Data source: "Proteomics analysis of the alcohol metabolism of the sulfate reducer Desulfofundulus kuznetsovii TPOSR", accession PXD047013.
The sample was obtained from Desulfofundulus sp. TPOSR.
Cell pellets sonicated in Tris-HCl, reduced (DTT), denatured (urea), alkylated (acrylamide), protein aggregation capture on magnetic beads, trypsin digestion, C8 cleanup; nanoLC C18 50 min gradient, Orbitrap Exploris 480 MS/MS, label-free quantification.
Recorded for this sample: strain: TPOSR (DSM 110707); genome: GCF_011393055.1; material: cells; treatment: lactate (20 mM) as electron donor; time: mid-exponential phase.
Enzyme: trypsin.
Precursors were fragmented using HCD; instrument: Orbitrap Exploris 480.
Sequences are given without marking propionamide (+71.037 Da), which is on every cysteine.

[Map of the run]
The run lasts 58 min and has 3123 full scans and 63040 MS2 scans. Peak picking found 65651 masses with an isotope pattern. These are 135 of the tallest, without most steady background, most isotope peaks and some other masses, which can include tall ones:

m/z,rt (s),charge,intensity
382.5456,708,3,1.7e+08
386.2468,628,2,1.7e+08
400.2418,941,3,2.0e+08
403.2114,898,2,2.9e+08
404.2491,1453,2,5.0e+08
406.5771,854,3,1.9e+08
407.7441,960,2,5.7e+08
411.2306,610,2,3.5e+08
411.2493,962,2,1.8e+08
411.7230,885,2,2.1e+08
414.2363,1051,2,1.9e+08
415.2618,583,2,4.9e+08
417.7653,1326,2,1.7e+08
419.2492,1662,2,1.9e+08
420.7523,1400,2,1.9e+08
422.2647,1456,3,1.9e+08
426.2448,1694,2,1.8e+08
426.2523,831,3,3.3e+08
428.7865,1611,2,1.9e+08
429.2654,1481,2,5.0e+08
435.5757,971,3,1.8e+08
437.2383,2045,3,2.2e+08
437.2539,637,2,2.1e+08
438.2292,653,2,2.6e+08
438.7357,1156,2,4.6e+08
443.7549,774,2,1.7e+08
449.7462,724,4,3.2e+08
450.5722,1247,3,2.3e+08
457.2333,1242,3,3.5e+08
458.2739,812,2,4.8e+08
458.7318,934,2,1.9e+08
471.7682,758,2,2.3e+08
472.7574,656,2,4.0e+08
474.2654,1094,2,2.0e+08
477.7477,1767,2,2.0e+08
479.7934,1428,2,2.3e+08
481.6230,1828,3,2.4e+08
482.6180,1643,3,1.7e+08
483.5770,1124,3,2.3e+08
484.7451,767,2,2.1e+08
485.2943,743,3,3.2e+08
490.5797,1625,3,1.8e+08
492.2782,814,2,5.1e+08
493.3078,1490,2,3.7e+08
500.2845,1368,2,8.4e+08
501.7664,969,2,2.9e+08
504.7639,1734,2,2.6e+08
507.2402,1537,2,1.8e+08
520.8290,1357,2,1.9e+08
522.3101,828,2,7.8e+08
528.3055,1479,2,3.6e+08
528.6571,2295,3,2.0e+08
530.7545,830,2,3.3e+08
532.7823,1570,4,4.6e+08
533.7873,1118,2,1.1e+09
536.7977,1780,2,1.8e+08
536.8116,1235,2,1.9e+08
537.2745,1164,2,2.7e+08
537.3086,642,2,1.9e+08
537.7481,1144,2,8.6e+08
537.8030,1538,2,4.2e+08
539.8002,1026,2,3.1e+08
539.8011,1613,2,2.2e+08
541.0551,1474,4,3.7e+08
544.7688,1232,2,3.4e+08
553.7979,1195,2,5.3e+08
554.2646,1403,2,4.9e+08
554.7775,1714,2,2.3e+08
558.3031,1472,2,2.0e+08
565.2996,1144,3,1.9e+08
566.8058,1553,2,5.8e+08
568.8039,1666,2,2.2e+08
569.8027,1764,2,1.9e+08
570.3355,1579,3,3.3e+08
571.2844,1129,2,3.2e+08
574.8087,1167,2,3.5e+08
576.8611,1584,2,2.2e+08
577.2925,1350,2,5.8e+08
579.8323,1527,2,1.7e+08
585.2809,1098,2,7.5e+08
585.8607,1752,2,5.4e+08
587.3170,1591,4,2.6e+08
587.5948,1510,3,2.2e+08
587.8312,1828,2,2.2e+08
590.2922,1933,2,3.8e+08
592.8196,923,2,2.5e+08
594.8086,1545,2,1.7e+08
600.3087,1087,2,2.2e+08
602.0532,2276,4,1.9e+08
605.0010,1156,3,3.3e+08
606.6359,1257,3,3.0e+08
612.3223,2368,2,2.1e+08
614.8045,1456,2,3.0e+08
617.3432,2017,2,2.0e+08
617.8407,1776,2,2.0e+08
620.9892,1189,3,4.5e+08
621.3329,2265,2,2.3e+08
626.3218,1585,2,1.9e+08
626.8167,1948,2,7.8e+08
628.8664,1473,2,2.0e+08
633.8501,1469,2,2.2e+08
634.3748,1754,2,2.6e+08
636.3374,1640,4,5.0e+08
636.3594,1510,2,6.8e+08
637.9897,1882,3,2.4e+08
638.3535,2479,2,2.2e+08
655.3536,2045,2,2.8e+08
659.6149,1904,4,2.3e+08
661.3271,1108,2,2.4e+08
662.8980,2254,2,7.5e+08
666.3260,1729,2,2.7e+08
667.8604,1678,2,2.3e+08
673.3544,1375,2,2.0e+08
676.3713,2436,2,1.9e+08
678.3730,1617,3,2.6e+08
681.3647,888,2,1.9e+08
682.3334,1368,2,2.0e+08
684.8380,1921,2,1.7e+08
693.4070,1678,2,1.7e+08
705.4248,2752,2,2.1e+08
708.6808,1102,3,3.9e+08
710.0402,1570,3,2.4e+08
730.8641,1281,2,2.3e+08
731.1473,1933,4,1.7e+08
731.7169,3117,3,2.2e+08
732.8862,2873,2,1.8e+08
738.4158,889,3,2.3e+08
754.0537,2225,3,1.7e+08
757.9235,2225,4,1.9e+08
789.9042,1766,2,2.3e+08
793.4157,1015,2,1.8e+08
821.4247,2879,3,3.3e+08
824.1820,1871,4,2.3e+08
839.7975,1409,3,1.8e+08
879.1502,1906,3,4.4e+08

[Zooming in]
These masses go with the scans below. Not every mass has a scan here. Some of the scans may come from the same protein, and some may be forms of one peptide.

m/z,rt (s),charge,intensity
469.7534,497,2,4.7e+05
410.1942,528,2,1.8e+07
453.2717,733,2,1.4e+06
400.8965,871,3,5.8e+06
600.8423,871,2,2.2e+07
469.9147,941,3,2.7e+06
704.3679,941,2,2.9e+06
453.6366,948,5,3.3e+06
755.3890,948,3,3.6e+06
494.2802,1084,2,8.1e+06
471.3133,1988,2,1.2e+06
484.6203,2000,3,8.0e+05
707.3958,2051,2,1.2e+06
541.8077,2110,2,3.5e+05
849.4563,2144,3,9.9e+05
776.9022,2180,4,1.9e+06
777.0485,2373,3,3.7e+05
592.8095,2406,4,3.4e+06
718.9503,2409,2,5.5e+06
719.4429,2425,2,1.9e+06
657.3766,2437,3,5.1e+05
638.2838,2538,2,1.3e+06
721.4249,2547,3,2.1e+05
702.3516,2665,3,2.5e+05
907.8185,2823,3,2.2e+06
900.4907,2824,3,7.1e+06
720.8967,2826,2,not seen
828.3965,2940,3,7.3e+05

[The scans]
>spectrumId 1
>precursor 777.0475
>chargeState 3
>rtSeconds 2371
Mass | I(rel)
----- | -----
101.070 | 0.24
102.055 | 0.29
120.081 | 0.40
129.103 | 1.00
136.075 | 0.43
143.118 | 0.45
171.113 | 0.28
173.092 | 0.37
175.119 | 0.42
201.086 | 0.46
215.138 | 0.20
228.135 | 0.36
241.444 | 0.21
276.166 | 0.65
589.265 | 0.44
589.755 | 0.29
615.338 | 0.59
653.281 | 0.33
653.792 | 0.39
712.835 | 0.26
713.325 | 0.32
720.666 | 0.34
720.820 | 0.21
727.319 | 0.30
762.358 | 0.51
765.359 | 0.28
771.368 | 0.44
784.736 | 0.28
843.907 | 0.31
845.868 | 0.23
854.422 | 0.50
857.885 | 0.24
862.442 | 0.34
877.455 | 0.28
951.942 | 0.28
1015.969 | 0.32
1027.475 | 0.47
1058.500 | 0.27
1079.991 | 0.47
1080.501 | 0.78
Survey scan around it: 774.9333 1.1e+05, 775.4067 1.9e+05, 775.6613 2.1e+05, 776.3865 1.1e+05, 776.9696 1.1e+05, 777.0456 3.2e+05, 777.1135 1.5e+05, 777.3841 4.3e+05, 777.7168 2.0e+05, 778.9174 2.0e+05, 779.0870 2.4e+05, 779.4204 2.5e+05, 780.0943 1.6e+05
Assigned peaks: 101.070 -> Imm-Q, 102.055 -> Imm-E, 120.081 -> Imm-F, 136.075 -> Imm-Y, 143.118 -> a2, 171.113 -> b2, 175.119 -> y1, 228.135 -> b3, 276.166 -> y2, 615.338 -> y5, 771.368 -> prec-NH3+++, 845.868 -> y14++, 951.942 -> y16++, 1015.969 -> y17++, 1079.991 -> y19++, 1080.501 -> y19++ isotope
Sequence: GLGAQLVNAEGEQFVYPLETR with a calcium ion in place of two protons (+37.947 Da); the site is not settled, 40%; alternatively anything else, 60%
Protein: Succinate dehydrogenase / fumarate reductase flavoprotein subunit (SAMN02745219_03089, A0A1M6L904, Desulfofundulus thermosubterraneus), if the peptide is right

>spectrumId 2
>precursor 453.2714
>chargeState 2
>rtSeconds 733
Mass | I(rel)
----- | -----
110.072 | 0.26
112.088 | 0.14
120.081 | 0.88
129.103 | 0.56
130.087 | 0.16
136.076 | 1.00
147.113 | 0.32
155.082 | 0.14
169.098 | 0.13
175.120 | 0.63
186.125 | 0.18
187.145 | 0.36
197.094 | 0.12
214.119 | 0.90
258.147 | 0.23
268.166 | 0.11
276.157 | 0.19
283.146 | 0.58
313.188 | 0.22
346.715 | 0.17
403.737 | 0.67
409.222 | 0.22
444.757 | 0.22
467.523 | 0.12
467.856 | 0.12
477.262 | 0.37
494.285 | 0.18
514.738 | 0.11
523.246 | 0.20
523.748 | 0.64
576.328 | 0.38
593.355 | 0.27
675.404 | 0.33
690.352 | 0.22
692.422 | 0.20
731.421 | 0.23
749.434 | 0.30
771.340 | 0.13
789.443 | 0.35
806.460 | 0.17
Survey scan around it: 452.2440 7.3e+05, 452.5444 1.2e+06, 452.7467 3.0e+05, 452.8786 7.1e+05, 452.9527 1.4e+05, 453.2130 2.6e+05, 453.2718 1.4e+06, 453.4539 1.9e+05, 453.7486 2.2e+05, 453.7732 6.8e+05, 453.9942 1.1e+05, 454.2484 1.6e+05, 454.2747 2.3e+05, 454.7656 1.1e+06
Assigned peaks: 112.088 -> Imm-R-NH3, 136.076 -> Imm-Y, 175.120 -> y1, 186.125 -> a2, 197.094 -> b2-NH3, 214.119 -> b2, 313.188 -> b3, 346.715 -> y5++, 403.737 -> y6++, 444.757 -> prec-NH3++, 477.262 -> y3-NH3, 494.285 -> y3, 576.328 -> y4-NH3, 593.355 -> y4, 692.422 -> y5, 731.421 -> b6, 789.443 -> y6-NH3, 806.460 -> y6
Sequence: VNVVYRR, 80%; alternatively anything else, 20%
Protein: Ribosome hibernation promoting factor (hpf, A0A1M6BYM2, Desulfofundulus thermosubterraneus), if the peptide is right

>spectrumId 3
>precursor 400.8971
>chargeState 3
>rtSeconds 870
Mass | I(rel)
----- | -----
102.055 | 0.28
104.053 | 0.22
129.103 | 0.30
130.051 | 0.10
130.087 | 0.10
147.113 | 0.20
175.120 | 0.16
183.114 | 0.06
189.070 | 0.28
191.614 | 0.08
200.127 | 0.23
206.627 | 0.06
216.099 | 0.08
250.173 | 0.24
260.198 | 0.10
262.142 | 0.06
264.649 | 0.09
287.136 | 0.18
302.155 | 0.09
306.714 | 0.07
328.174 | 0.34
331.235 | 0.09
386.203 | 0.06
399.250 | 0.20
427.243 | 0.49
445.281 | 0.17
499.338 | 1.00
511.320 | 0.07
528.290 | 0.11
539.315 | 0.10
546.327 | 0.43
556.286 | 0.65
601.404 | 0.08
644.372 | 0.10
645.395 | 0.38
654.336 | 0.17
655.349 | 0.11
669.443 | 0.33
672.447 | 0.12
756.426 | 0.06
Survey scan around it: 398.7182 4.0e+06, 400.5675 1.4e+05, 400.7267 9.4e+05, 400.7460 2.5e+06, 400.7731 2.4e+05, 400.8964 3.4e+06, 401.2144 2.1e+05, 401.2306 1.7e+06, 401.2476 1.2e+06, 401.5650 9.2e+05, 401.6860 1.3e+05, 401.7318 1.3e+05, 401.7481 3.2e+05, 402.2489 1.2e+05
Assigned peaks: 102.055 -> Imm-E, 129.103 -> y1-H2O, 130.087 -> y1-NH3, 147.113 -> y1, 260.198 -> y2, 287.136 -> internal TNA, 328.174 -> b3, 331.235 -> y3, 386.203 -> internal VTNA, 399.250 -> a4, 427.243 -> b4, 445.281 -> y4, 528.290 -> a5, 546.327 -> y5, 556.286 -> b5, 645.395 -> y6, 655.349 -> b6, 756.426 -> y7-H2O
Sequence: GRNVEVTNALK, 99%
Protein: Ribosome hibernation promoting factor (hpf, A0A1M6BYM2, Desulfofundulus thermosubterraneus)

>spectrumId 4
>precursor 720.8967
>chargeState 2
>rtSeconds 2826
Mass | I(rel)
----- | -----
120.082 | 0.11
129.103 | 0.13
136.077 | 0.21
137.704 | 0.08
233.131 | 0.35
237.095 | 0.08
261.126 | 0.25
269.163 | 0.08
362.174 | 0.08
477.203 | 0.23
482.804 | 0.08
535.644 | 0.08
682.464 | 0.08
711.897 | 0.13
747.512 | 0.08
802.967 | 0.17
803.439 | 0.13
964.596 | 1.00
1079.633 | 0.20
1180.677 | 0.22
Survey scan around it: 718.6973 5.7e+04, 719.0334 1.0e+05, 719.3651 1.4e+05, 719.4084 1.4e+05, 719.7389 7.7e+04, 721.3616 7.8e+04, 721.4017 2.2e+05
Assigned peaks: 136.077 -> Imm-Y, 233.131 -> a2, 261.126 -> b2, 362.174 -> b3, 477.203 -> b4, 482.804 -> y9++, 682.464 -> y6, 711.897 -> prec-H2O++, 964.596 -> y9, 1079.633 -> y10, 1180.677 -> y11
Sequence: PYTDPGQALPLIR, 80%; alternatively anything else, 20%
Protein: Methionine synthase II (Cobalamin-independent) (SAMN02745219_00626, A0A1M6CC59, Desulfofundulus thermosubterraneus), if the peptide is right

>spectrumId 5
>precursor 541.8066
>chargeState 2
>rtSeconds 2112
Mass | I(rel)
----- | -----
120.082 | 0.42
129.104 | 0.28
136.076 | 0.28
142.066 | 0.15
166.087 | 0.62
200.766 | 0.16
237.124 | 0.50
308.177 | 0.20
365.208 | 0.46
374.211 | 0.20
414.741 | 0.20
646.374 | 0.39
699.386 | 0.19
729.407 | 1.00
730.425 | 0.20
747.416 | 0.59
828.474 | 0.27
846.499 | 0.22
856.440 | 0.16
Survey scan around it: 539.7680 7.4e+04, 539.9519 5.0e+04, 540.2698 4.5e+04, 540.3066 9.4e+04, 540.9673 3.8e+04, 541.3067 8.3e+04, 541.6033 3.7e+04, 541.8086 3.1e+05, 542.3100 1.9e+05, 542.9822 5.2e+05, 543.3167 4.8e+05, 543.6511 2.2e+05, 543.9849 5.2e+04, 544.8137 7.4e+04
Assigned peaks: 120.082 -> Imm-F, 166.087 -> y1, 237.124 -> y2, 308.177 -> b3, 365.208 -> b8-H2O++, 374.211 -> b8++, 414.741 -> b9-H2O++, 646.374 -> b7, 729.407 -> b8-H2O, 747.416 -> b8, 828.474 -> b9-H2O, 846.499 -> b9
Sequence: GHLAGPLTVAF, 99%
Protein: Methionine synthase II (Cobalamin-independent) (SAMN02745219_00626, A0A1M6CC59, Desulfofundulus thermosubterraneus)

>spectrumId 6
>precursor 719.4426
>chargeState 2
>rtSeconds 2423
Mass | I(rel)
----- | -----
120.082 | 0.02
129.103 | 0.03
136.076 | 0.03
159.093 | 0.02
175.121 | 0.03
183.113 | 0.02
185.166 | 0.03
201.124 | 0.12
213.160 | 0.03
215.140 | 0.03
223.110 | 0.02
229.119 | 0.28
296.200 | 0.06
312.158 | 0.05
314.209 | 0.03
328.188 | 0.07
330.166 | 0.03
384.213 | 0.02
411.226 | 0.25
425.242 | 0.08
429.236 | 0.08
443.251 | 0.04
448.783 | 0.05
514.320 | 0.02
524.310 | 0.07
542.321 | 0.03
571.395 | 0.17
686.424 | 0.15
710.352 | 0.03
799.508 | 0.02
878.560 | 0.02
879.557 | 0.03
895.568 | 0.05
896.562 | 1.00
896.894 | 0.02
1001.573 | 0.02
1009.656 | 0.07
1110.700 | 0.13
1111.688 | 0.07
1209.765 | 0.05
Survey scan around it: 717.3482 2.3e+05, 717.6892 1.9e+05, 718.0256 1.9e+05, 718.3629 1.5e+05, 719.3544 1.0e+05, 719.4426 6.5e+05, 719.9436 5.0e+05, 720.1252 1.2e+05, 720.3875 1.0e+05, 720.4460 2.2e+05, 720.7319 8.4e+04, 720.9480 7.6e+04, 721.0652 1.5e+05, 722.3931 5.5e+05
Assigned peaks: 175.121 -> y1, 201.124 -> a2, 215.140 -> internal TI, 229.119 -> b2, 296.200 -> internal VTI-H2O, 312.158 -> internal EVT-H2O, 314.209 -> internal VTI, 328.188 -> b3, 330.166 -> internal EVT, 411.226 -> b4-H2O, 429.236 -> b4, 443.251 -> internal EVTI, 448.783 -> y8++, 524.310 -> b5-H2O, 542.321 -> b5, 571.395 -> y5, 686.424 -> y6, 799.508 -> y7, 896.562 -> y8, 1009.656 -> y9, 1110.700 -> y10, 1209.765 -> y11
Sequence: VEVTIPIN[+0.9840]GIILR, 98%
Protein: Ribosome hibernation promoting factor (hpf, A0A1M6BYM2, Desulfofundulus thermosubterraneus)

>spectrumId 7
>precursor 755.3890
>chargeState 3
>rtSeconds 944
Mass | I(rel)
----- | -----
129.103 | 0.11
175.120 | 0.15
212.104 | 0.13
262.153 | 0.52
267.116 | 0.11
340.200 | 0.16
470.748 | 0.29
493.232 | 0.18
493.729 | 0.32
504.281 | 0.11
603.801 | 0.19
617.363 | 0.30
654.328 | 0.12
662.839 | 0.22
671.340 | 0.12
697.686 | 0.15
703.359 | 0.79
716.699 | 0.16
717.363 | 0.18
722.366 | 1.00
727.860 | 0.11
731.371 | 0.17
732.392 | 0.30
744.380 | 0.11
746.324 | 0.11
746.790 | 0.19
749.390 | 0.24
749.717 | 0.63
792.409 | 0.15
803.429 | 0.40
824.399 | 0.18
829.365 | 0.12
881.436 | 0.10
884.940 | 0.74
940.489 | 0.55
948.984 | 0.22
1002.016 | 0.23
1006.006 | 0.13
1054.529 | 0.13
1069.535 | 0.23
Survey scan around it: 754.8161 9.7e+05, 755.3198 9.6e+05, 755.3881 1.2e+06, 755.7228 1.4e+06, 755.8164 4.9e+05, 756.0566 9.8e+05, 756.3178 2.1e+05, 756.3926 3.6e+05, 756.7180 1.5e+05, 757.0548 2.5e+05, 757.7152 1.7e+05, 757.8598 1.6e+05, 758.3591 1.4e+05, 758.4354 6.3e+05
Assigned peaks: 129.103 -> a2, 175.120 -> y1, 212.104 -> internal PN, 262.153 -> y2, 340.200 -> internal PNK, 470.748 -> y8++, 504.281 -> y4, 603.801 -> y10++, 617.363 -> y5, 654.328 -> y11++, 662.839 -> b12++, 703.359 -> y18+++, 722.366 -> b13-H2O++, 727.860 -> y12++, 731.371 -> b13++, 732.392 -> y6, 749.390 -> prec-H2O+++, 749.717 -> prec-NH3+++, 803.429 -> y7, 824.399 -> b15++, 884.940 -> y15++, 940.489 -> y8, 948.984 -> y16++, 1002.016 -> b18++, 1006.006 -> y17++, 1054.529 -> y18++, 1069.535 -> y9
Sequence: VGPNKGEKFTHEHADLLESR, 99%
Protein: Succinate dehydrogenase / fumarate reductase flavoprotein subunit (SAMN02745219_03089, A0A1M6L904, Desulfofundulus thermosubterraneus)

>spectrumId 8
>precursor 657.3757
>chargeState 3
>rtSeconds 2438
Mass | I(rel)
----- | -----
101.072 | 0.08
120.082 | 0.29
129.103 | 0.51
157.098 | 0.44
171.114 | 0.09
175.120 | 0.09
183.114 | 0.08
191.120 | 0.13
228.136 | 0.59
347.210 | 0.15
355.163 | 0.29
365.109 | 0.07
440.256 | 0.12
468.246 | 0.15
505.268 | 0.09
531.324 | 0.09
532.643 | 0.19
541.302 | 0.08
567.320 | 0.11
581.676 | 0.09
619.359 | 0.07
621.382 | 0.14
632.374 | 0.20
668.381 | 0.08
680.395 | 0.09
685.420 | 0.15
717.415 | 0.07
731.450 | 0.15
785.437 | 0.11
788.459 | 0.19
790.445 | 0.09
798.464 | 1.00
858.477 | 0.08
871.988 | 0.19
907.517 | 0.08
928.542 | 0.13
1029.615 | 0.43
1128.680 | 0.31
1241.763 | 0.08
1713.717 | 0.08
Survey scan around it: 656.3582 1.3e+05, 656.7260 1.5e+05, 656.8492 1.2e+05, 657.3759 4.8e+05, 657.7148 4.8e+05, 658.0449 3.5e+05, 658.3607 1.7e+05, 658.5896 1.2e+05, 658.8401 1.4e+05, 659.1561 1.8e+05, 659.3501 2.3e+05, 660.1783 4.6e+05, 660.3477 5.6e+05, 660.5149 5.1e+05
Assigned peaks: 101.072 -> Imm-Q, 120.082 -> Imm-F, 129.103 -> a2, 157.098 -> b2, 171.114 -> internal VA, 175.120 -> y1, 228.136 -> b3, 355.163 -> internal PEQ, 468.246 -> internal PEQI, 531.324 -> y4, 567.320 -> internal PEQIV, 621.382 -> y11++, 632.374 -> y5, 685.420 -> y12++, 731.450 -> y6, 798.464 -> y14++, 871.988 -> y15++, 907.517 -> y16++, 1029.615 -> y9, 1128.680 -> y10, 1241.763 -> y11
Sequence: GVAFPEQIVGQLVTEKVR, 99%
Protein: Succinate dehydrogenase / fumarate reductase flavoprotein subunit (SAMN02745219_03089, A0A1M6L904, Desulfofundulus thermosubterraneus)

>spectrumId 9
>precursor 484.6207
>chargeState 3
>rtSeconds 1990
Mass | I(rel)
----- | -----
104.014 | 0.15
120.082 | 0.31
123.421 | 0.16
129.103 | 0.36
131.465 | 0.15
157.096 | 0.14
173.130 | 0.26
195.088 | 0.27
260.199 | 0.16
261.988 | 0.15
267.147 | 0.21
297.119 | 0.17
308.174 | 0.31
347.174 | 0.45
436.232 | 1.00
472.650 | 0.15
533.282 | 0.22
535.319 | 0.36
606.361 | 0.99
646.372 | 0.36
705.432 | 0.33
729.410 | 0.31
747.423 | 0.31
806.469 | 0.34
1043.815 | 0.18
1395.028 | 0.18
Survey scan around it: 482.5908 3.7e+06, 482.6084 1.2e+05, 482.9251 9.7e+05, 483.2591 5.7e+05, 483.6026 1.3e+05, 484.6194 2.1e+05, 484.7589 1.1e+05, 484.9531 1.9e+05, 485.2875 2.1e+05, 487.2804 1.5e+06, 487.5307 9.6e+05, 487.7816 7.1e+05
Relative to scan 5, the neutral mass is about 369.24 Da heavier. Shared peaks include scan 5's b3, b7 and b8. Shifted by that mass: scan 5's y1 to 535.319 (y4 here), y2 to 606.361 (y5 here).
Assigned peaks: 120.082 -> Imm-F, 129.103 -> y1-H2O, 195.088 -> b2, 260.199 -> y2, 267.147 -> b6++, 308.174 -> b3, 347.174 -> internal AFQ, 436.232 -> b5, 533.282 -> b6, 535.319 -> y4, 606.361 -> y5, 646.372 -> b7, 705.432 -> y6, 729.410 -> b8-H2O, 747.423 -> b8, 806.469 -> y7
Sequence: GHLAGPLTVAFQLK, 99%
Protein: Methionine synthase II (Cobalamin-independent) (SAMN02745219_00626, A0A1M6CC59, Desulfofundulus thermosubterraneus)

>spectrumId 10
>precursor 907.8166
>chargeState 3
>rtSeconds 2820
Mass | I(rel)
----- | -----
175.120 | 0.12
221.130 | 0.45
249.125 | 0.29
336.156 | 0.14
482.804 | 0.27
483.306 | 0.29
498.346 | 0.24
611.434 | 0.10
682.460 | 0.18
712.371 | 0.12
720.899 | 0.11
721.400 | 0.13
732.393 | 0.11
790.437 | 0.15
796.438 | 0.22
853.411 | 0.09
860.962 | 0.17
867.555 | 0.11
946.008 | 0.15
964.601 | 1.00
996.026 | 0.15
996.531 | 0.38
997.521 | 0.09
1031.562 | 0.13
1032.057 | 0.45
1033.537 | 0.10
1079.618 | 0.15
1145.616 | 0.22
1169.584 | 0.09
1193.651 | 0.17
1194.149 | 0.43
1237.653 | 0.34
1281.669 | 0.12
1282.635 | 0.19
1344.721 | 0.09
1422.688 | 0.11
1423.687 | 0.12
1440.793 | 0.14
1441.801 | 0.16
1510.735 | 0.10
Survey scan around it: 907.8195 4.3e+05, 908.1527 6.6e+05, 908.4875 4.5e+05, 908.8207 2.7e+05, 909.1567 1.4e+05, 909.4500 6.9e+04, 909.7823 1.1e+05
Assigned peaks: -
Sequence: no peptide assigned

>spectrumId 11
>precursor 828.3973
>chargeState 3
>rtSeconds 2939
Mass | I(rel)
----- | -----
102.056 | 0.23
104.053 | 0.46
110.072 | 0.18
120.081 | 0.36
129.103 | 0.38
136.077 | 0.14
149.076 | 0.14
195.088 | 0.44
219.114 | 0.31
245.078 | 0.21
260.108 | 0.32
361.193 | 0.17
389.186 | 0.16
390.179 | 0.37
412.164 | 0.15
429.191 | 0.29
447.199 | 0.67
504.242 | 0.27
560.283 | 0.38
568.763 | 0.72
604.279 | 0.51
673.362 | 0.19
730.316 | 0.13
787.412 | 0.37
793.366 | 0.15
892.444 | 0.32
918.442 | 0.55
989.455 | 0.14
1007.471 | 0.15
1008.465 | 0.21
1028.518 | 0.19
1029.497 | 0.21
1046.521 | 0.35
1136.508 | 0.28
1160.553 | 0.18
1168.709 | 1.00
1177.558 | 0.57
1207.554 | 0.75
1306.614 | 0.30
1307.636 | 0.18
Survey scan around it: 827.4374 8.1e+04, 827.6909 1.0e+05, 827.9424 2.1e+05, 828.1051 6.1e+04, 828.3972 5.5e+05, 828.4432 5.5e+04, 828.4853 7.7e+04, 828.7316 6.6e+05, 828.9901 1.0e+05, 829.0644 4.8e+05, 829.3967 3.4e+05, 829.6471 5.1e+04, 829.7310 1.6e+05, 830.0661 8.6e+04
Assigned peaks: 102.056 -> Imm-E, 104.053 -> Imm-M, 110.072 -> Imm-H, 120.081 -> Imm-F, 195.088 -> internal GH, 219.114 -> b2, 245.078 -> internal DE, 260.108 -> internal MQ, 390.179 -> y3, 429.191 -> y4-H2O, 447.199 -> y4, 504.242 -> b9++, 560.283 -> y5, 568.763 -> b10++, 604.279 -> b11++, 673.362 -> y6, 787.412 -> y7, 793.366 -> b7, 892.444 -> b8, 918.442 -> y8, 989.455 -> b9-H2O, 1007.471 -> b9, 1028.518 -> y9-H2O, 1029.497 -> y9-NH3, 1046.521 -> y9, 1136.508 -> b10, 1177.558 -> y10, 1207.554 -> b11, 1306.614 -> b12
Sequence: FAMKPMSVDEAVMQMNLLGHSF, 99%
Protein: Ribosome hibernation promoting factor (hpf, A0A1M6BYM2, Desulfofundulus thermosubterraneus)

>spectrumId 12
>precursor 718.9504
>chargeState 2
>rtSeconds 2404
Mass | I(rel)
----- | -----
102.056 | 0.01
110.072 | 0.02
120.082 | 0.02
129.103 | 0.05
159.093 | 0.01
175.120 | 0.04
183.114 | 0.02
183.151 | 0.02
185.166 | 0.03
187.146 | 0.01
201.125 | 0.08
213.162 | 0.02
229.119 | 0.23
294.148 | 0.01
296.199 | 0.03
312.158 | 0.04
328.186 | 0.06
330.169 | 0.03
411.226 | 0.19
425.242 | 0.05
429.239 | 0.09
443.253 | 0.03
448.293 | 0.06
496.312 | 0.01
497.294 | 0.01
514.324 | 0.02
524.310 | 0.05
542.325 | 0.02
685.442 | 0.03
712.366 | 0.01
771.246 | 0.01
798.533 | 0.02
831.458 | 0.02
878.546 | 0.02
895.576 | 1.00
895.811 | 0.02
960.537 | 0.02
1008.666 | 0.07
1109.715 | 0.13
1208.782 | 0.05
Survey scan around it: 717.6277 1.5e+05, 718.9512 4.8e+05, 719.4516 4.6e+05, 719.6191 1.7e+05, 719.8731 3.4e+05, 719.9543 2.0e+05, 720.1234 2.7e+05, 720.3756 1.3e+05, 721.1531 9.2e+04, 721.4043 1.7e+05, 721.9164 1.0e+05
Assigned peaks: 102.056 -> Imm-E, 175.120 -> y1, 201.125 -> a2, 229.119 -> b2, 312.158 -> internal EVT-H2O, 328.186 -> b3, 330.169 -> internal EVT, 411.226 -> b4-H2O, 429.239 -> b4, 443.253 -> internal EVTI, 448.293 -> y8++, 524.310 -> b5-H2O, 542.325 -> b5, 685.442 -> y6, 798.533 -> y7, 878.546 -> y8-NH3, 895.576 -> y8, 1008.666 -> y9, 1109.715 -> y10, 1208.782 -> y11
Sequence: VEVTIPLNGIILR, 50%; alternatively VEVTIPINGIILR, 50%
Leucine and isoleucine cannot be told apart here.
Protein: Ribosome hibernation promoting factor (hpf, A0A1M6BYM2, Desulfofundulus thermosubterraneus)

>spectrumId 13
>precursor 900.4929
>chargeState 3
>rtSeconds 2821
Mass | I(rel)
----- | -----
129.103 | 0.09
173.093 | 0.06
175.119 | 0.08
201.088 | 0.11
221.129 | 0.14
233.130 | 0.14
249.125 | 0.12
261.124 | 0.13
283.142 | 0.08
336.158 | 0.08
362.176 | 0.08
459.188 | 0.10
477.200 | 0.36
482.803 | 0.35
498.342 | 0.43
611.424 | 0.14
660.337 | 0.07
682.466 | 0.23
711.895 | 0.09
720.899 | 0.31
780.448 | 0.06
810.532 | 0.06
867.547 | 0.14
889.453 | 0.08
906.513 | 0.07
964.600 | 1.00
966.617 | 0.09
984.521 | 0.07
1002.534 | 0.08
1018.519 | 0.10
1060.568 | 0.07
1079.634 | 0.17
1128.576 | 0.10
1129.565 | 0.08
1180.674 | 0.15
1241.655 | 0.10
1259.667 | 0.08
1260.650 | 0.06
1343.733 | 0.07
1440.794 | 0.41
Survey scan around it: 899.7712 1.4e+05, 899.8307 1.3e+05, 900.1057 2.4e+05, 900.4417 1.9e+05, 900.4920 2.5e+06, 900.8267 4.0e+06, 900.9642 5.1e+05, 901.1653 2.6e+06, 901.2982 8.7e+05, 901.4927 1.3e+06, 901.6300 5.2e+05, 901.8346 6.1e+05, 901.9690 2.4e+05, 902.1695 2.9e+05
Assigned peaks: 173.093 -> internal AT, 175.119 -> y1, 221.129 -> a2, 233.130 -> internal PY-CO, 249.125 -> b2, 261.124 -> internal PY, 283.142 -> internal PGQ, 336.158 -> b3, 362.176 -> internal PYT, 477.200 -> internal PYTD, 482.803 -> y9++, 498.342 -> y4, 611.424 -> y5, 660.337 -> b7, 682.466 -> y6, 711.895 -> y13-H2O++, 720.899 -> y13++, 810.532 -> y7, 867.547 -> y8, 889.453 -> b10, 964.600 -> y9, 984.521 -> b11-H2O, 1002.534 -> b11, 1079.634 -> y10, 1128.576 -> b13-H2O, 1180.674 -> y11, 1241.655 -> b14-H2O, 1259.667 -> b14, 1343.733 -> y12, 1440.794 -> y13
Sequence: TFSPGGLATGIGSLPYTDPGQALPLIR, 99%
Protein: Methionine synthase II (Cobalamin-independent) (SAMN02745219_00626, A0A1M6CC59, Desulfofundulus thermosubterraneus)

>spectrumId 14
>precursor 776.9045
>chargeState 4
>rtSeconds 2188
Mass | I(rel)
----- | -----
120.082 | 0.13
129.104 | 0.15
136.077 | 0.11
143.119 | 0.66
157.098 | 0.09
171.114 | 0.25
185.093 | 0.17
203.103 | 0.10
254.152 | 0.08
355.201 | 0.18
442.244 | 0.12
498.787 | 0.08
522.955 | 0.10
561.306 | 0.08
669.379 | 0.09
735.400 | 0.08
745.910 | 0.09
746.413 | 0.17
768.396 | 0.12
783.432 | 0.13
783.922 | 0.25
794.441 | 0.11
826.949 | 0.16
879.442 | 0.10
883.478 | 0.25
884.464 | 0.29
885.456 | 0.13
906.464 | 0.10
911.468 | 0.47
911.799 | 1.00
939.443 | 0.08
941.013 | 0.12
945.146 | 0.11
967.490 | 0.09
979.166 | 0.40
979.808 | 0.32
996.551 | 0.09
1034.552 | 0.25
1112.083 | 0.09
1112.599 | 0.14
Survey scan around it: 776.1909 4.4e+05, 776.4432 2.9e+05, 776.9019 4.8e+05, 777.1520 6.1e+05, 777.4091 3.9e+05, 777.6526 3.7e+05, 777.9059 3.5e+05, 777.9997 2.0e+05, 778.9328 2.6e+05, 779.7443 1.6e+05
Assigned peaks: 143.119 -> a2, 171.114 -> b2, 254.152 -> b3-H2O, 355.201 -> b4-H2O, 442.244 -> y8++, 498.787 -> y9++, 561.306 -> y5, 669.379 -> y12++, 746.413 -> y7, 883.478 -> y8, 939.443 -> b10, 996.551 -> y9
Sequence: GITTPSGMHGVW[+15.9949]LDSPIIDIIHGKGTVER selected as M+2, 40%; alternatively GITTPSGM[+15.9949]HGVWLDSPIIDIIHGKGTVER selected as M+2, 20%; alternatively GITTPSGMHGVWLDSP[+15.9949]IIDIIHGKGTVER selected as M+2, 15%; alternatively GITTPSGMH[+15.9949]GVWLDSPIIDIIHGKGTVER selected as M+2, 10%; alternatively anything else, 15%
The peaks do not settle the modification site.
Protein: Succinate dehydrogenase / fumarate reductase flavoprotein subunit (SAMN02745219_03089, A0A1M6L904, Desulfofundulus thermosubterraneus)

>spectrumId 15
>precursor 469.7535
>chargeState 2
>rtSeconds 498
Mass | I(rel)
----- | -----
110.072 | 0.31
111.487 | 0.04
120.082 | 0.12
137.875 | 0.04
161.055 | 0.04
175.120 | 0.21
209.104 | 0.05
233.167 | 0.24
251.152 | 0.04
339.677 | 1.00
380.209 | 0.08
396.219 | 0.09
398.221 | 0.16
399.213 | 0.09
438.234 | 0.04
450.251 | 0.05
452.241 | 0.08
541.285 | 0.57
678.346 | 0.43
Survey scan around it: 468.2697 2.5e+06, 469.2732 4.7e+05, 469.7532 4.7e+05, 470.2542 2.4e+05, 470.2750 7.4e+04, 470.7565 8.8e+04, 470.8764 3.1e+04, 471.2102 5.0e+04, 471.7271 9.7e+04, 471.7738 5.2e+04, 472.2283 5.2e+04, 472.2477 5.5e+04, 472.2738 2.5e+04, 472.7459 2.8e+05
Assigned peaks: 110.072 -> Imm-H, 120.082 -> Imm-F, 175.120 -> y1, 209.104 -> internal HA, 233.167 -> a2, 251.152 -> internal IH, 339.677 -> y6++, 380.209 -> b3-H2O, 396.219 -> y7++, 398.221 -> b3, 399.213 -> y3, 452.241 -> y4-H2O, 541.285 -> y5, 678.346 -> y6
Sequence: FIHAASHR, 99%
Protein: AAA domain-containing protein (GFC01_00495, A0A6N7ILF7, Desulfofundulus thermobenzoicus)

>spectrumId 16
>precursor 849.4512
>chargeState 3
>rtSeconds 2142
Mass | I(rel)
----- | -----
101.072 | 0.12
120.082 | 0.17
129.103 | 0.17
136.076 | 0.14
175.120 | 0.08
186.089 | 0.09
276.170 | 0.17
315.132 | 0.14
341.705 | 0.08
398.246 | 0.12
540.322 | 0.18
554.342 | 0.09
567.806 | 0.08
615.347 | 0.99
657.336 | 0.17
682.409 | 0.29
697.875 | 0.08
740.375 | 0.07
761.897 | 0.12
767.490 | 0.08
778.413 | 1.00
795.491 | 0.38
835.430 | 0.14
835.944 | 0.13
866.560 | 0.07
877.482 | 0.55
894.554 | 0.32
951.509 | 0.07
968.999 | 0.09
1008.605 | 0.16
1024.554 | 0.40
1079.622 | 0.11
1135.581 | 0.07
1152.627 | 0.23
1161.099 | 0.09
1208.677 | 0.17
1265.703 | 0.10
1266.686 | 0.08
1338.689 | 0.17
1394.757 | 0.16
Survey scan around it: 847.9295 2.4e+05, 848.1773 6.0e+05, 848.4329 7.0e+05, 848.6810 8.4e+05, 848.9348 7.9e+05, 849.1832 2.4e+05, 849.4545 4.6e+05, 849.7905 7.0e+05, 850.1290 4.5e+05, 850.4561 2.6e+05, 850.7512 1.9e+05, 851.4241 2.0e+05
Assigned peaks: 101.072 -> Imm-Q, 120.082 -> Imm-F, 136.076 -> Imm-Y, 175.120 -> y1, 186.089 -> internal NA, 276.170 -> y2, 315.132 -> internal NAE, 341.705 -> b7++, 398.246 -> b8++, 540.322 -> b11++, 554.342 -> b6, 567.806 -> y9-H2O++, 615.347 -> y5, 682.409 -> b7, 697.875 -> b14++, 761.897 -> b15++, 767.490 -> a8, 778.413 -> y6, 795.491 -> b8, 835.430 -> b16++, 866.560 -> a9, 877.482 -> y7, 894.554 -> b9, 1008.605 -> b10, 1024.554 -> y8, 1079.622 -> b11, 1135.581 -> y9-NH3, 1152.627 -> y9, 1208.677 -> b12, 1265.703 -> b13, 1338.689 -> y11, 1394.757 -> b14
Sequence: VRGLGAQLVNAEGEQFVYPLETR, 99%
Protein: Succinate dehydrogenase / fumarate reductase flavoprotein subunit (SAMN02745219_03089, A0A1M6L904, Desulfofundulus thermosubterraneus)

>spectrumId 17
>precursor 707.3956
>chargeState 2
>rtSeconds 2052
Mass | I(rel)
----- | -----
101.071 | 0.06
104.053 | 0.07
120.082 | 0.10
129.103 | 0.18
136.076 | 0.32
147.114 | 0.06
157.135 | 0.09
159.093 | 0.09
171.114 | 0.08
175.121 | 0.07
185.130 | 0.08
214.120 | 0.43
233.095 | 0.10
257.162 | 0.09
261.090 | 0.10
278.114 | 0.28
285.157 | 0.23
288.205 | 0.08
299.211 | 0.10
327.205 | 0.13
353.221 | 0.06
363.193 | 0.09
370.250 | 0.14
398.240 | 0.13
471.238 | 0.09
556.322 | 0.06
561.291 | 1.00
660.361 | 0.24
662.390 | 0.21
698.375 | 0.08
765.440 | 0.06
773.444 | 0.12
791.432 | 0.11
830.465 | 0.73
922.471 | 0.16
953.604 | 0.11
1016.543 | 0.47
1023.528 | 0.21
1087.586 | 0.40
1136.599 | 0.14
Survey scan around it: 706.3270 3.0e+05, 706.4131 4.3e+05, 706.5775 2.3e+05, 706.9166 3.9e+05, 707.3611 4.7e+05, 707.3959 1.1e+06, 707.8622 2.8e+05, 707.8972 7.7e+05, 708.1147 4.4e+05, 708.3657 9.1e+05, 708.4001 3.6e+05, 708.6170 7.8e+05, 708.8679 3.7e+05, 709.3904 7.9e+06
Assigned peaks: 129.103 -> y1-H2O, 147.114 -> y1, 157.135 -> internal IA-CO, 159.093 -> Imm-W, 171.114 -> internal GI, 185.130 -> internal IA, 214.120 -> b3, 299.211 -> a4, 327.205 -> b4, 363.193 -> y3, 370.250 -> a5, 398.240 -> b5, 561.291 -> y5, 660.361 -> y6, 773.444 -> y7, 830.465 -> y8, 1016.543 -> y9, 1087.586 -> y10
Sequence: GGVIAWGIVPTSEK, 99%
Protein: Methionine synthase II (Cobalamin-independent) (SAMN02745219_00626, A0A1M6CC59, Desulfofundulus thermosubterraneus)

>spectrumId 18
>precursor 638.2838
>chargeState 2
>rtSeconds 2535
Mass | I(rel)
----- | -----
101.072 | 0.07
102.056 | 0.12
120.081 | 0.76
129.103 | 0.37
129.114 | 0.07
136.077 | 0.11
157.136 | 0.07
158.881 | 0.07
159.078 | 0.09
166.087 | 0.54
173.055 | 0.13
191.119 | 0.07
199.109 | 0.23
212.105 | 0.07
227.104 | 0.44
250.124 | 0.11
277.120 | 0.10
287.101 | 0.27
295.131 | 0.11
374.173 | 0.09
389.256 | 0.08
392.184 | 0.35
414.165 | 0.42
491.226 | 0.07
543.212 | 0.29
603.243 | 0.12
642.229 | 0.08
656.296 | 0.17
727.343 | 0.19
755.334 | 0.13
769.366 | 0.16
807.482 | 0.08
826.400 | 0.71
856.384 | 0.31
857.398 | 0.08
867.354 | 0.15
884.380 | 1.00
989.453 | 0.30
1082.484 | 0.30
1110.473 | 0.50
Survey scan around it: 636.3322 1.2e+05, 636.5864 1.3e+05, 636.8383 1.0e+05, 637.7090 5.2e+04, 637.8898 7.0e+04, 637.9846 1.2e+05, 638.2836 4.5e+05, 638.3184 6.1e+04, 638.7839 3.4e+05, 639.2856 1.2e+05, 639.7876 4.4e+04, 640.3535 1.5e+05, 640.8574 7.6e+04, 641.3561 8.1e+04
Assigned peaks: 102.056 -> Imm-E, 120.081 -> Imm-F, 136.077 -> Imm-Y, 166.087 -> y1, 173.055 -> b2, 199.109 -> internal PE-CO, 227.104 -> internal PE, 277.120 -> y2-H2O, 287.101 -> b3, 295.131 -> y2, 374.173 -> y3-H2O, 392.184 -> y3, 543.212 -> y4, 603.243 -> b6-NH3, 656.296 -> y5, 769.366 -> y6, 826.400 -> y7, 856.384 -> a8, 867.354 -> b8-NH3, 884.380 -> b8, 989.453 -> y8, 1082.484 -> a10, 1110.473 -> b10
Sequence: DGNYGLIEPEF plus a sodium ion in place of a proton (+21.982 Da), site not determined, 90%
Protein: Ribosome hibernation promoting factor (hpf, A0A1M6BYM2, Desulfofundulus thermosubterraneus)

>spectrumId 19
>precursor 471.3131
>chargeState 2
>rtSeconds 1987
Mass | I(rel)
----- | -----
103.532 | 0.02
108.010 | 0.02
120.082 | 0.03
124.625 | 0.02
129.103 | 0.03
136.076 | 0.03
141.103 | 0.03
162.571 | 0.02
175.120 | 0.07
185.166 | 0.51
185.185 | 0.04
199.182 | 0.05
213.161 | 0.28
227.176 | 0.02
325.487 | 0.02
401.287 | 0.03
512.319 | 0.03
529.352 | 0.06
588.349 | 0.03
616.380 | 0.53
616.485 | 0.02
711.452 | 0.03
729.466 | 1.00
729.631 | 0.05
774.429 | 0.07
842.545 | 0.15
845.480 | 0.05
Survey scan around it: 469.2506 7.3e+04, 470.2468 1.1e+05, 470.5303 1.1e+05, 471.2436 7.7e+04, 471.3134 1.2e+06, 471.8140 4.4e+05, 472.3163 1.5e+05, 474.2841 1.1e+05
Assigned peaks: 175.120 -> y1, 185.166 -> a2, 199.182 -> internal LL-CO, 213.161 -> b2, 227.176 -> internal LL, 401.287 -> y3, 512.319 -> y4-NH3, 529.352 -> y4, 616.380 -> y5, 711.452 -> y6-H2O, 729.466 -> y6, 842.545 -> y7
Sequence: VLLSQLIR, 99%
Protein: PAS domain S-box-containing protein (SAMN02745219_02959, A0A1M6KRZ1, Desulfofundulus thermosubterraneus)

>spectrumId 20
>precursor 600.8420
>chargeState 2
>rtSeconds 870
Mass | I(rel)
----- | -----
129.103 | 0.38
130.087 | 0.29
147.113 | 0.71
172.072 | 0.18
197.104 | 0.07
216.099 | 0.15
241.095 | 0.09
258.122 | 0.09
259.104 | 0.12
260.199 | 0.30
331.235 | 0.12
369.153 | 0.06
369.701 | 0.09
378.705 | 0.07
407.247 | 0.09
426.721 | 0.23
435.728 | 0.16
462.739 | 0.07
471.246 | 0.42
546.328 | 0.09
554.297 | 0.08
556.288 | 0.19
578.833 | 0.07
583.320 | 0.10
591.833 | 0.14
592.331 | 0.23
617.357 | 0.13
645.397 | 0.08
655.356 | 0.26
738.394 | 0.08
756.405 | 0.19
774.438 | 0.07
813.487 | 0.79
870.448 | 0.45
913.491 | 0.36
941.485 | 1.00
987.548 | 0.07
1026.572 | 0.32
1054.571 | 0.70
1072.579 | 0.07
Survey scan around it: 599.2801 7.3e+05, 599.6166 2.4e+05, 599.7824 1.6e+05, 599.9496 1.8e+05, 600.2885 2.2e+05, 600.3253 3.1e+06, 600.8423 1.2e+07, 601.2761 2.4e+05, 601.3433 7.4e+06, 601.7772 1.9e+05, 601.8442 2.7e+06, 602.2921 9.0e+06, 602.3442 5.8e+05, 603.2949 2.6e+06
The same neutral mass as scan 3, in a different charge state and at about the same time. Shared peaks include scan 3's b5, b6, y1, y2, y3, y5 and y6.
Assigned peaks: 129.103 -> y1-H2O, 130.087 -> y1-NH3, 147.113 -> y1, 197.104 -> b2-NH3, 216.099 -> internal TN, 260.199 -> y2, 331.235 -> y3, 369.701 -> b7-H2O++, 378.705 -> b7++, 426.721 -> b8-H2O++, 435.728 -> b8++, 471.246 -> b9++, 546.328 -> y5, 556.288 -> b5, 591.833 -> prec-H2O++, 592.331 -> prec-NH3++, 645.397 -> y6, 655.356 -> b6, 738.394 -> b7-H2O, 756.405 -> b7, 774.438 -> y7, 870.448 -> b8, 913.491 -> a9, 941.485 -> b9, 987.548 -> y9, 1026.572 -> a10, 1054.571 -> b10
Sequence: GRNVEVTNALK, 99%
Protein: Ribosome hibernation promoting factor (hpf, A0A1M6BYM2, Desulfofundulus thermosubterraneus)

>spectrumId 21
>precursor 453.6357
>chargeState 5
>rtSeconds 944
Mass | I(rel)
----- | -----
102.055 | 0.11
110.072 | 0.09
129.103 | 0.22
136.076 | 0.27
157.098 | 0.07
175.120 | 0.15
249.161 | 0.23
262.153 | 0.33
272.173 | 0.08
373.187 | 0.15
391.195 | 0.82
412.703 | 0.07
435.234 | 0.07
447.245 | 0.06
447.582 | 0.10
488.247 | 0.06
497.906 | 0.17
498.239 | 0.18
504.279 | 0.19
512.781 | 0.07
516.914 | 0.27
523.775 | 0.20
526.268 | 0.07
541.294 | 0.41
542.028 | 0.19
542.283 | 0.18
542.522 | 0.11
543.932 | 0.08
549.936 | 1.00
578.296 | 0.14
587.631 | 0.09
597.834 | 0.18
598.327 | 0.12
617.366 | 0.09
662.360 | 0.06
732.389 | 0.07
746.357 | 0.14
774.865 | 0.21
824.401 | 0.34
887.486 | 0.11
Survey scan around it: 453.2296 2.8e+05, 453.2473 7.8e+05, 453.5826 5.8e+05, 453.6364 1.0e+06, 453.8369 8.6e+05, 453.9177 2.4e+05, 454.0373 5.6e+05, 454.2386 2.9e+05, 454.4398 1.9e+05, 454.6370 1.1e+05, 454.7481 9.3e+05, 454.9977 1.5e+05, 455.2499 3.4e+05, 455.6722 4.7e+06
Same neutral mass as scan 7, in a different charge state and at about the same time. Shared peaks include that scan's b15++, y1, y2, y4, y5 and y6.
Assigned peaks: 102.055 -> Imm-E, 110.072 -> Imm-H, 129.103 -> a2, 157.098 -> b2, 175.120 -> y1, 262.153 -> y2, 373.187 -> y3-H2O, 391.195 -> y3, 504.279 -> y4, 526.268 -> y9-H2O++, 549.936 -> b15+++, 587.631 -> b16+++, 617.366 -> y5, 732.389 -> y6, 824.401 -> b15++
Sequence: VGPNKGEKFTHEHADLLESR, 90%
Protein: Succinate dehydrogenase / fumarate reductase flavoprotein subunit (SAMN02745219_03089, A0A1M6L904, Desulfofundulus thermosubterraneus)

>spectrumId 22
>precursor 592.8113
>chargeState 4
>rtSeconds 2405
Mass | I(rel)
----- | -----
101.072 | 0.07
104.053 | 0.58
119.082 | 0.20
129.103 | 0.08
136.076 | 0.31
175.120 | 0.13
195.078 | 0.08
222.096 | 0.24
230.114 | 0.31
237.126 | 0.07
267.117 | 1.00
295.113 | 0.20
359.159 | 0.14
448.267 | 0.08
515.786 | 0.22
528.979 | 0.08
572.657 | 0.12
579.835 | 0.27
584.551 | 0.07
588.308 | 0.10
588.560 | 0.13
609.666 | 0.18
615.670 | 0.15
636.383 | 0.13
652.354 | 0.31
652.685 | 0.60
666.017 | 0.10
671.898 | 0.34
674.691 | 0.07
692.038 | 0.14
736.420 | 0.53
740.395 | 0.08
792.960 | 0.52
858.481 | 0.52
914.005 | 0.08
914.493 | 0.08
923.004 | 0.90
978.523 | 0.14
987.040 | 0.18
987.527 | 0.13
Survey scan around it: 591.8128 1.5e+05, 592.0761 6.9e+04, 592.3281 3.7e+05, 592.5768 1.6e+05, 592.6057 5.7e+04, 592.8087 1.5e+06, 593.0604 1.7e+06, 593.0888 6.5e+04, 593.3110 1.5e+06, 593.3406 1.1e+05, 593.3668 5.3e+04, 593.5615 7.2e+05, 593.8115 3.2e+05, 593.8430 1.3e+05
Assigned peaks: 101.072 -> Imm-Q, 104.053 -> Imm-M, 136.076 -> Imm-Y, 175.120 -> y1, 230.114 -> internal TQ, 267.117 -> a2, 295.113 -> b2, 359.159 -> internal TQE, 448.267 -> y11+++, 515.786 -> y8++, 528.979 -> y13+++, 572.657 -> y14+++, 579.835 -> y9++, 588.308 -> prec-H2O++++, 588.560 -> prec-NH3++++, 615.670 -> y15+++, 636.383 -> y10++, 671.898 -> y11++, 692.038 -> y17+++, 736.420 -> y12++, 792.960 -> y13++, 858.481 -> y14++, 914.005 -> y15-H2O++, 914.493 -> y15-NH3++, 923.004 -> y15++, 978.523 -> y16-NH3++, 987.040 -> y16++
Sequence: MYTQEMLEAIKLVEQTRER, 99%
Protein: Succinate dehydrogenase / fumarate reductase flavoprotein subunit (SAMN02745219_03089, A0A1M6L904, Desulfofundulus thermosubterraneus)

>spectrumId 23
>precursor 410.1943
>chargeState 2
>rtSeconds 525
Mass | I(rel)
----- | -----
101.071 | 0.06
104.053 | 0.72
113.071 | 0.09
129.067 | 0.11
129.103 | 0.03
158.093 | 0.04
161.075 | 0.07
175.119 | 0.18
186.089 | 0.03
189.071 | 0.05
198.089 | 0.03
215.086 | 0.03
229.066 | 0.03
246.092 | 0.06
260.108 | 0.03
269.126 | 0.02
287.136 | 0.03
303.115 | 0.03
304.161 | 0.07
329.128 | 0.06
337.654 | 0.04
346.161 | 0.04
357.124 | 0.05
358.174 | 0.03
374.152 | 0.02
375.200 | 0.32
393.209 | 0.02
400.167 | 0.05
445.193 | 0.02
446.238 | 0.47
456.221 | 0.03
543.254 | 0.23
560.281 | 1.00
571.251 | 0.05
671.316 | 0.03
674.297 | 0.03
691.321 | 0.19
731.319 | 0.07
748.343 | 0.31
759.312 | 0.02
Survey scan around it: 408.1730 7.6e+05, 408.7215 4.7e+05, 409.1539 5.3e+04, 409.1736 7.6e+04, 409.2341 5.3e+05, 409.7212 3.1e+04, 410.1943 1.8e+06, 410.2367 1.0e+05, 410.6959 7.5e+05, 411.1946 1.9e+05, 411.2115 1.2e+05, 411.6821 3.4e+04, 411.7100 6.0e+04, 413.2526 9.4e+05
Assigned peaks: 101.071 -> a2, 104.053 -> Imm-M, 129.067 -> b2, 158.093 -> y1-NH3, 161.075 -> internal GM-CO, 175.119 -> y1, 186.089 -> internal NA, 189.071 -> internal GM, 246.092 -> internal MN, 260.108 -> b3, 287.136 -> y2-NH3, 303.115 -> internal GMN, 304.161 -> y2, 337.654 -> y6-NH3++, 346.161 -> y6++, 357.124 -> b4-NH3, 358.174 -> y3-NH3, 374.152 -> b4, 375.200 -> y3, 445.193 -> b5, 446.238 -> y4, 543.254 -> y5-NH3, 560.281 -> y5, 674.297 -> y6-NH3, 691.321 -> y6, 731.319 -> y7-NH3, 748.343 -> y7
Sequence: AGMNAAER, 99%
Protein: Succinate dehydrogenase / fumarate reductase flavoprotein subunit (SAMN02745219_03089, A0A1M6L904, Desulfofundulus thermosubterraneus)

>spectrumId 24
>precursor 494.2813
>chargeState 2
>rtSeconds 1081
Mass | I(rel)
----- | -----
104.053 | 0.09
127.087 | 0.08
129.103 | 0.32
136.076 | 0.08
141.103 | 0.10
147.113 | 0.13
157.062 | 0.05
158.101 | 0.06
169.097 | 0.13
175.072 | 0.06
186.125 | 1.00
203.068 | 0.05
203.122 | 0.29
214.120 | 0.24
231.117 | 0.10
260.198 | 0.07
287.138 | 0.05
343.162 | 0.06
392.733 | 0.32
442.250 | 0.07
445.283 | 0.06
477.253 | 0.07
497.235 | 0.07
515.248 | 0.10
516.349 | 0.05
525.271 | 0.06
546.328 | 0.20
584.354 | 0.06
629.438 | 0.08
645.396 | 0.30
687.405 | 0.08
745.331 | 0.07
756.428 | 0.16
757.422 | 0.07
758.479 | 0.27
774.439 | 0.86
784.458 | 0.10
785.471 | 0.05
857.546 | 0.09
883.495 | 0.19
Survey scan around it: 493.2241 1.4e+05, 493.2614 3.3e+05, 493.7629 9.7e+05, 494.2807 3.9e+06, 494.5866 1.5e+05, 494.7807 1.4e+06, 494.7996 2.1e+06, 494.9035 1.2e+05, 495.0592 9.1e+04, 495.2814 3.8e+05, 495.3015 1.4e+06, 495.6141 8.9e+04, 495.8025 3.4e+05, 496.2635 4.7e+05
Relative to scan 20, the neutral mass is about 213.12 Da lighter. The peaks in common include scan 20's y1, y2, y5, y6 and y7. Shifted by that mass: that scan's b5 to 343.162 (b3 here).
Assigned peaks: 129.103 -> y1-H2O, 147.113 -> y1, 186.125 -> a2, 214.120 -> b2, 260.198 -> y2, 287.138 -> internal TNA, 343.162 -> b3, 445.283 -> y4, 525.271 -> b5-H2O, 546.328 -> y5, 645.396 -> y6, 756.428 -> y7-H2O, 774.439 -> y7
Sequence: NVEVTNALK, 99%
Protein: Ribosome hibernation promoting factor (hpf, A0A1M6BYM2, Desulfofundulus thermosubterraneus)
Further peaks fit a co-eluting peptide: MVELLKQK [z=2] - 231.117 -> b2, 516.349 -> y4, 629.438 -> y5, 758.479 -> y6, 857.546 -> y7

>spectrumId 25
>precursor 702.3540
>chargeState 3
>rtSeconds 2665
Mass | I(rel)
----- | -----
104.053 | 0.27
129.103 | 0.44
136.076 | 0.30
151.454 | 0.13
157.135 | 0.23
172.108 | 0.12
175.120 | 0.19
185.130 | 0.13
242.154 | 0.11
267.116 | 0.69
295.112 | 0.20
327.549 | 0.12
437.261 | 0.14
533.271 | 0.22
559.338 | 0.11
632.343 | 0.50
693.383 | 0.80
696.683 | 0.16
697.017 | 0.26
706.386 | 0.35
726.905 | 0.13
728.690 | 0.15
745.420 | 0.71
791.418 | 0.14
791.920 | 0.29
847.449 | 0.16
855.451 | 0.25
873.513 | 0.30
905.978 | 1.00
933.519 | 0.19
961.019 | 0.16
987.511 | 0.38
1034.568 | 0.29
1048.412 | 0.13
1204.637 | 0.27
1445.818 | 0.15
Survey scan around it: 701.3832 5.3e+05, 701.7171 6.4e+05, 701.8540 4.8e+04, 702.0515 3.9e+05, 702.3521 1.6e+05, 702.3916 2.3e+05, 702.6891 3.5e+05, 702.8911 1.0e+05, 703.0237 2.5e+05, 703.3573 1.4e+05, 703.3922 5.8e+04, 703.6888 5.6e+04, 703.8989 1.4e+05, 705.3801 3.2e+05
Compared with scan 22, the neutral mass is about 263.18 Da lighter. Shared peaks include that scan's b2 and y1. Shifted by that mass, divided by the ion's charge: scan 22's y14++ to 726.905 (y12++ here), y15++ to 791.418 (y13++ here), y16++ to 855.451 (y14++ here).
Assigned peaks: 104.053 -> Imm-M, 136.076 -> Imm-Y, 157.135 -> internal AI-CO, 175.120 -> y1, 185.130 -> internal AI, 267.116 -> a2, 295.112 -> b2, 437.261 -> y7++, 533.271 -> y4, 632.343 -> y5, 696.683 -> prec-NH3+++, 697.017 -> prec-NH3+++ isotope, 726.905 -> y12++, 745.420 -> y6, 791.418 -> y13++, 855.451 -> y14++, 873.513 -> y7, 905.978 -> y15++, 987.511 -> y16++, 1048.412 -> b8
Sequence: MYTQEMLEAIKLVEQTR, carrying a sodium ion in place of a proton (+21.982 Da) at an undetermined site, 90%
Protein: Succinate dehydrogenase / fumarate reductase flavoprotein subunit (SAMN02745219_03089, A0A1M6L904, Desulfofundulus thermosubterraneus)

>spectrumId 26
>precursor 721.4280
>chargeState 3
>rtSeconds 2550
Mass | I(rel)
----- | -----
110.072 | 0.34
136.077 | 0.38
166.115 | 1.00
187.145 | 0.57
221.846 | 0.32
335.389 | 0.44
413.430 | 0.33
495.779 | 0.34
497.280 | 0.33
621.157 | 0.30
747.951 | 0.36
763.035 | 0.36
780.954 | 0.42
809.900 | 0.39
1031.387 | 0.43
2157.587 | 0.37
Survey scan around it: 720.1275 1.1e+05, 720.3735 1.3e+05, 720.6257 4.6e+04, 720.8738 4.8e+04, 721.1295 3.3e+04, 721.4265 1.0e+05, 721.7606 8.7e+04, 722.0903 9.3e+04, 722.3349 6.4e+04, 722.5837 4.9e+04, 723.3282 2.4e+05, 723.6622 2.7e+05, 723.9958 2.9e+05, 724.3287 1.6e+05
Assigned peaks: -
Sequence: no peptide assigned

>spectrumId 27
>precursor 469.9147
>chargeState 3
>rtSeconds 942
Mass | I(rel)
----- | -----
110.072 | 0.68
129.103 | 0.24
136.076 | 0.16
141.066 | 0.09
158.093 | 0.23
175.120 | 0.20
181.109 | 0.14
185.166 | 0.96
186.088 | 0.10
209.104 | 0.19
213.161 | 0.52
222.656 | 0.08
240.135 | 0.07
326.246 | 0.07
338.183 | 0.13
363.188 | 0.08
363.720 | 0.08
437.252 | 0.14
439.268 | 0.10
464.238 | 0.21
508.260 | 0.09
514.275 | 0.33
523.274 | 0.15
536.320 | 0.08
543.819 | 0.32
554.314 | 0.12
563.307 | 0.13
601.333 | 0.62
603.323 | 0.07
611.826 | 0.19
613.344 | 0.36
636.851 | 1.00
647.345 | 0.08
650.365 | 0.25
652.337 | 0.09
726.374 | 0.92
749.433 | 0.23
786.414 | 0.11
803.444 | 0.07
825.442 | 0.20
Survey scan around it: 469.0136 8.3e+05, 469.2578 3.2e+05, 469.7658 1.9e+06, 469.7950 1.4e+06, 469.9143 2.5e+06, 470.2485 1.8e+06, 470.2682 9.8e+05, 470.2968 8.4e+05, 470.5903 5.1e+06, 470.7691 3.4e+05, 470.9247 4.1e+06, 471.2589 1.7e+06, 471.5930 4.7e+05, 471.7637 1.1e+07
Assigned peaks: 136.076 -> Imm-Y, 158.093 -> a2, 175.120 -> y1, 186.088 -> b2, 338.183 -> y2, 437.252 -> y3, 439.268 -> y7++, 464.238 -> prec-NH3+++, 536.320 -> y4, 554.314 -> y9++, 611.826 -> y10++, 647.345 -> y11++, 650.365 -> y5, 749.433 -> y6
Sequence: NADTEKVNVVYR, 99%
Protein: Ribosome hibernation promoting factor (hpf, A0A1M6BYM2, Desulfofundulus thermosubterraneus)

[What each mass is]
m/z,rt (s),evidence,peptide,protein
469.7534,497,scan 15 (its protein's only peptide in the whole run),FIHAASHR,AAA domain-containing protein (A0A6N7ILF7) (rests on one peptide)
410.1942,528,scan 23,AGMNAAER,Succinate dehydrogenase / fumarate reductase flavoprotein subunit (A0A1M6L904)
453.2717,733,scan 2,VNVVYRR (uncertain),"hpf, if the peptide is right"
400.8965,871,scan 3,GRNVEVTNALK,hpf
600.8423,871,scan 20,GRNVEVTNALK,hpf
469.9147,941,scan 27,NADTEKVNVVYR,hpf
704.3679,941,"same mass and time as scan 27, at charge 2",NADTEKVNVVYR,hpf
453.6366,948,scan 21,VGPNKGEKFTHEHADLLESR,Succinate dehydrogenase / fumarate reductase flavoprotein subunit (A0A1M6L904)
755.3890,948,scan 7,VGPNKGEKFTHEHADLLESR,Succinate dehydrogenase / fumarate reductase flavoprotein subunit (A0A1M6L904)
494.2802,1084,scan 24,NVEVTNALK,hpf
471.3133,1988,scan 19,VLLSQLIR,PAS domain S-box-containing protein (A0A1M6KRZ1)
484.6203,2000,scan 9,GHLAGPLTVAFQLK,Methionine synthase II (Cobalamin-independent) (A0A1M6CC59)
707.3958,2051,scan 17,GGVIAWGIVPTSEK,Methionine synthase II (Cobalamin-independent) (A0A1M6CC59)
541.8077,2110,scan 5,GHLAGPLTVAF,Methionine synthase II (Cobalamin-independent) (A0A1M6CC59)
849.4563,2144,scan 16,VRGLGAQLVNAEGEQFVYPLETR,Succinate dehydrogenase / fumarate reductase flavoprotein subunit (A0A1M6L904)
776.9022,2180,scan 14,GITTPSGMHGVW[+15.9949]LDSPIIDIIHGKGTVER selected as M+2 (site uncertain),Succinate dehydrogenase / fumarate reductase flavoprotein subunit (A0A1M6L904)
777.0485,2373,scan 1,GLGAQLVNAEGEQFVYPLETR with a calcium ion in place of two protons (+37.947 Da) (unlocalised) (only a guess),"Succinate dehydrogenase / fumarate reductase flavoprotein subunit (A0A1M6L904), if the peptide is right"
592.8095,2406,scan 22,MYTQEMLEAIKLVEQTRER,Succinate dehydrogenase / fumarate reductase flavoprotein subunit (A0A1M6L904)
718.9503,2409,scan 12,VEVTIPLNGIILR (I or L uncertain),hpf
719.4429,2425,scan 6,VEVTIPIN[+0.9840]GIILR,hpf
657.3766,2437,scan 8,GVAFPEQIVGQLVTEKVR,Succinate dehydrogenase / fumarate reductase flavoprotein subunit (A0A1M6L904)
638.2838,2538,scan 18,"DGNYGLIEPEF, carrying a sodium ion in place of a proton (+21.982 Da) at an undetermined site",hpf
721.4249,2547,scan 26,unlabelled,-
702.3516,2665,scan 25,MYTQEMLEAIKLVEQTR with a sodium ion in place of a proton (+21.982 Da) (unlocalised),Succinate dehydrogenase / fumarate reductase flavoprotein subunit (A0A1M6L904)
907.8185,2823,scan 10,unlabelled,-
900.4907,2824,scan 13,TFSPGGLATGIGSLPYTDPGQALPLIR,Methionine synthase II (Cobalamin-independent) (A0A1M6CC59)
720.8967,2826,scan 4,PYTDPGQALPLIR (uncertain),"Methionine synthase II (Cobalamin-independent) (A0A1M6CC59), if the peptide is right"
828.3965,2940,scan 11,FAMKPMSVDEAVMQMNLLGHSF,hpf

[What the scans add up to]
- Scans 3, 6, 11, 12, 18, 20, 24 and 27: 7 peptides of Ribosome hibernation promoting factor (hpf, A0A1M6BYM2, Desulfofundulus thermosubterraneus). These scans cover residues 7-17, 50-62, 123-144, 149-160 and 163-173 of its 173 residues. Scan 2 may belong here too.
- Scans 5, 9, 13 and 17: 4 peptides of Methionine synthase II (Cobalamin-independent) (SAMN02745219_00626, A0A1M6CC59, Desulfofundulus thermosubterraneus). These scans cover residues 2-28, 133-146 and 274-287 of its 356 residues. Scan 4 may belong here too.
- Scans 7, 8, 14, 16, 21, 22, 23 and 25: 7 peptides of Succinate dehydrogenase / fumarate reductase flavoprotein subunit (SAMN02745219_03089, A0A1M6L904, Desulfofundulus thermosubterraneus). These scans cover residues 1-19, 54-73, 321-359, 376-404 and 482-489 of its 533 residues. Scan 1 may belong here too.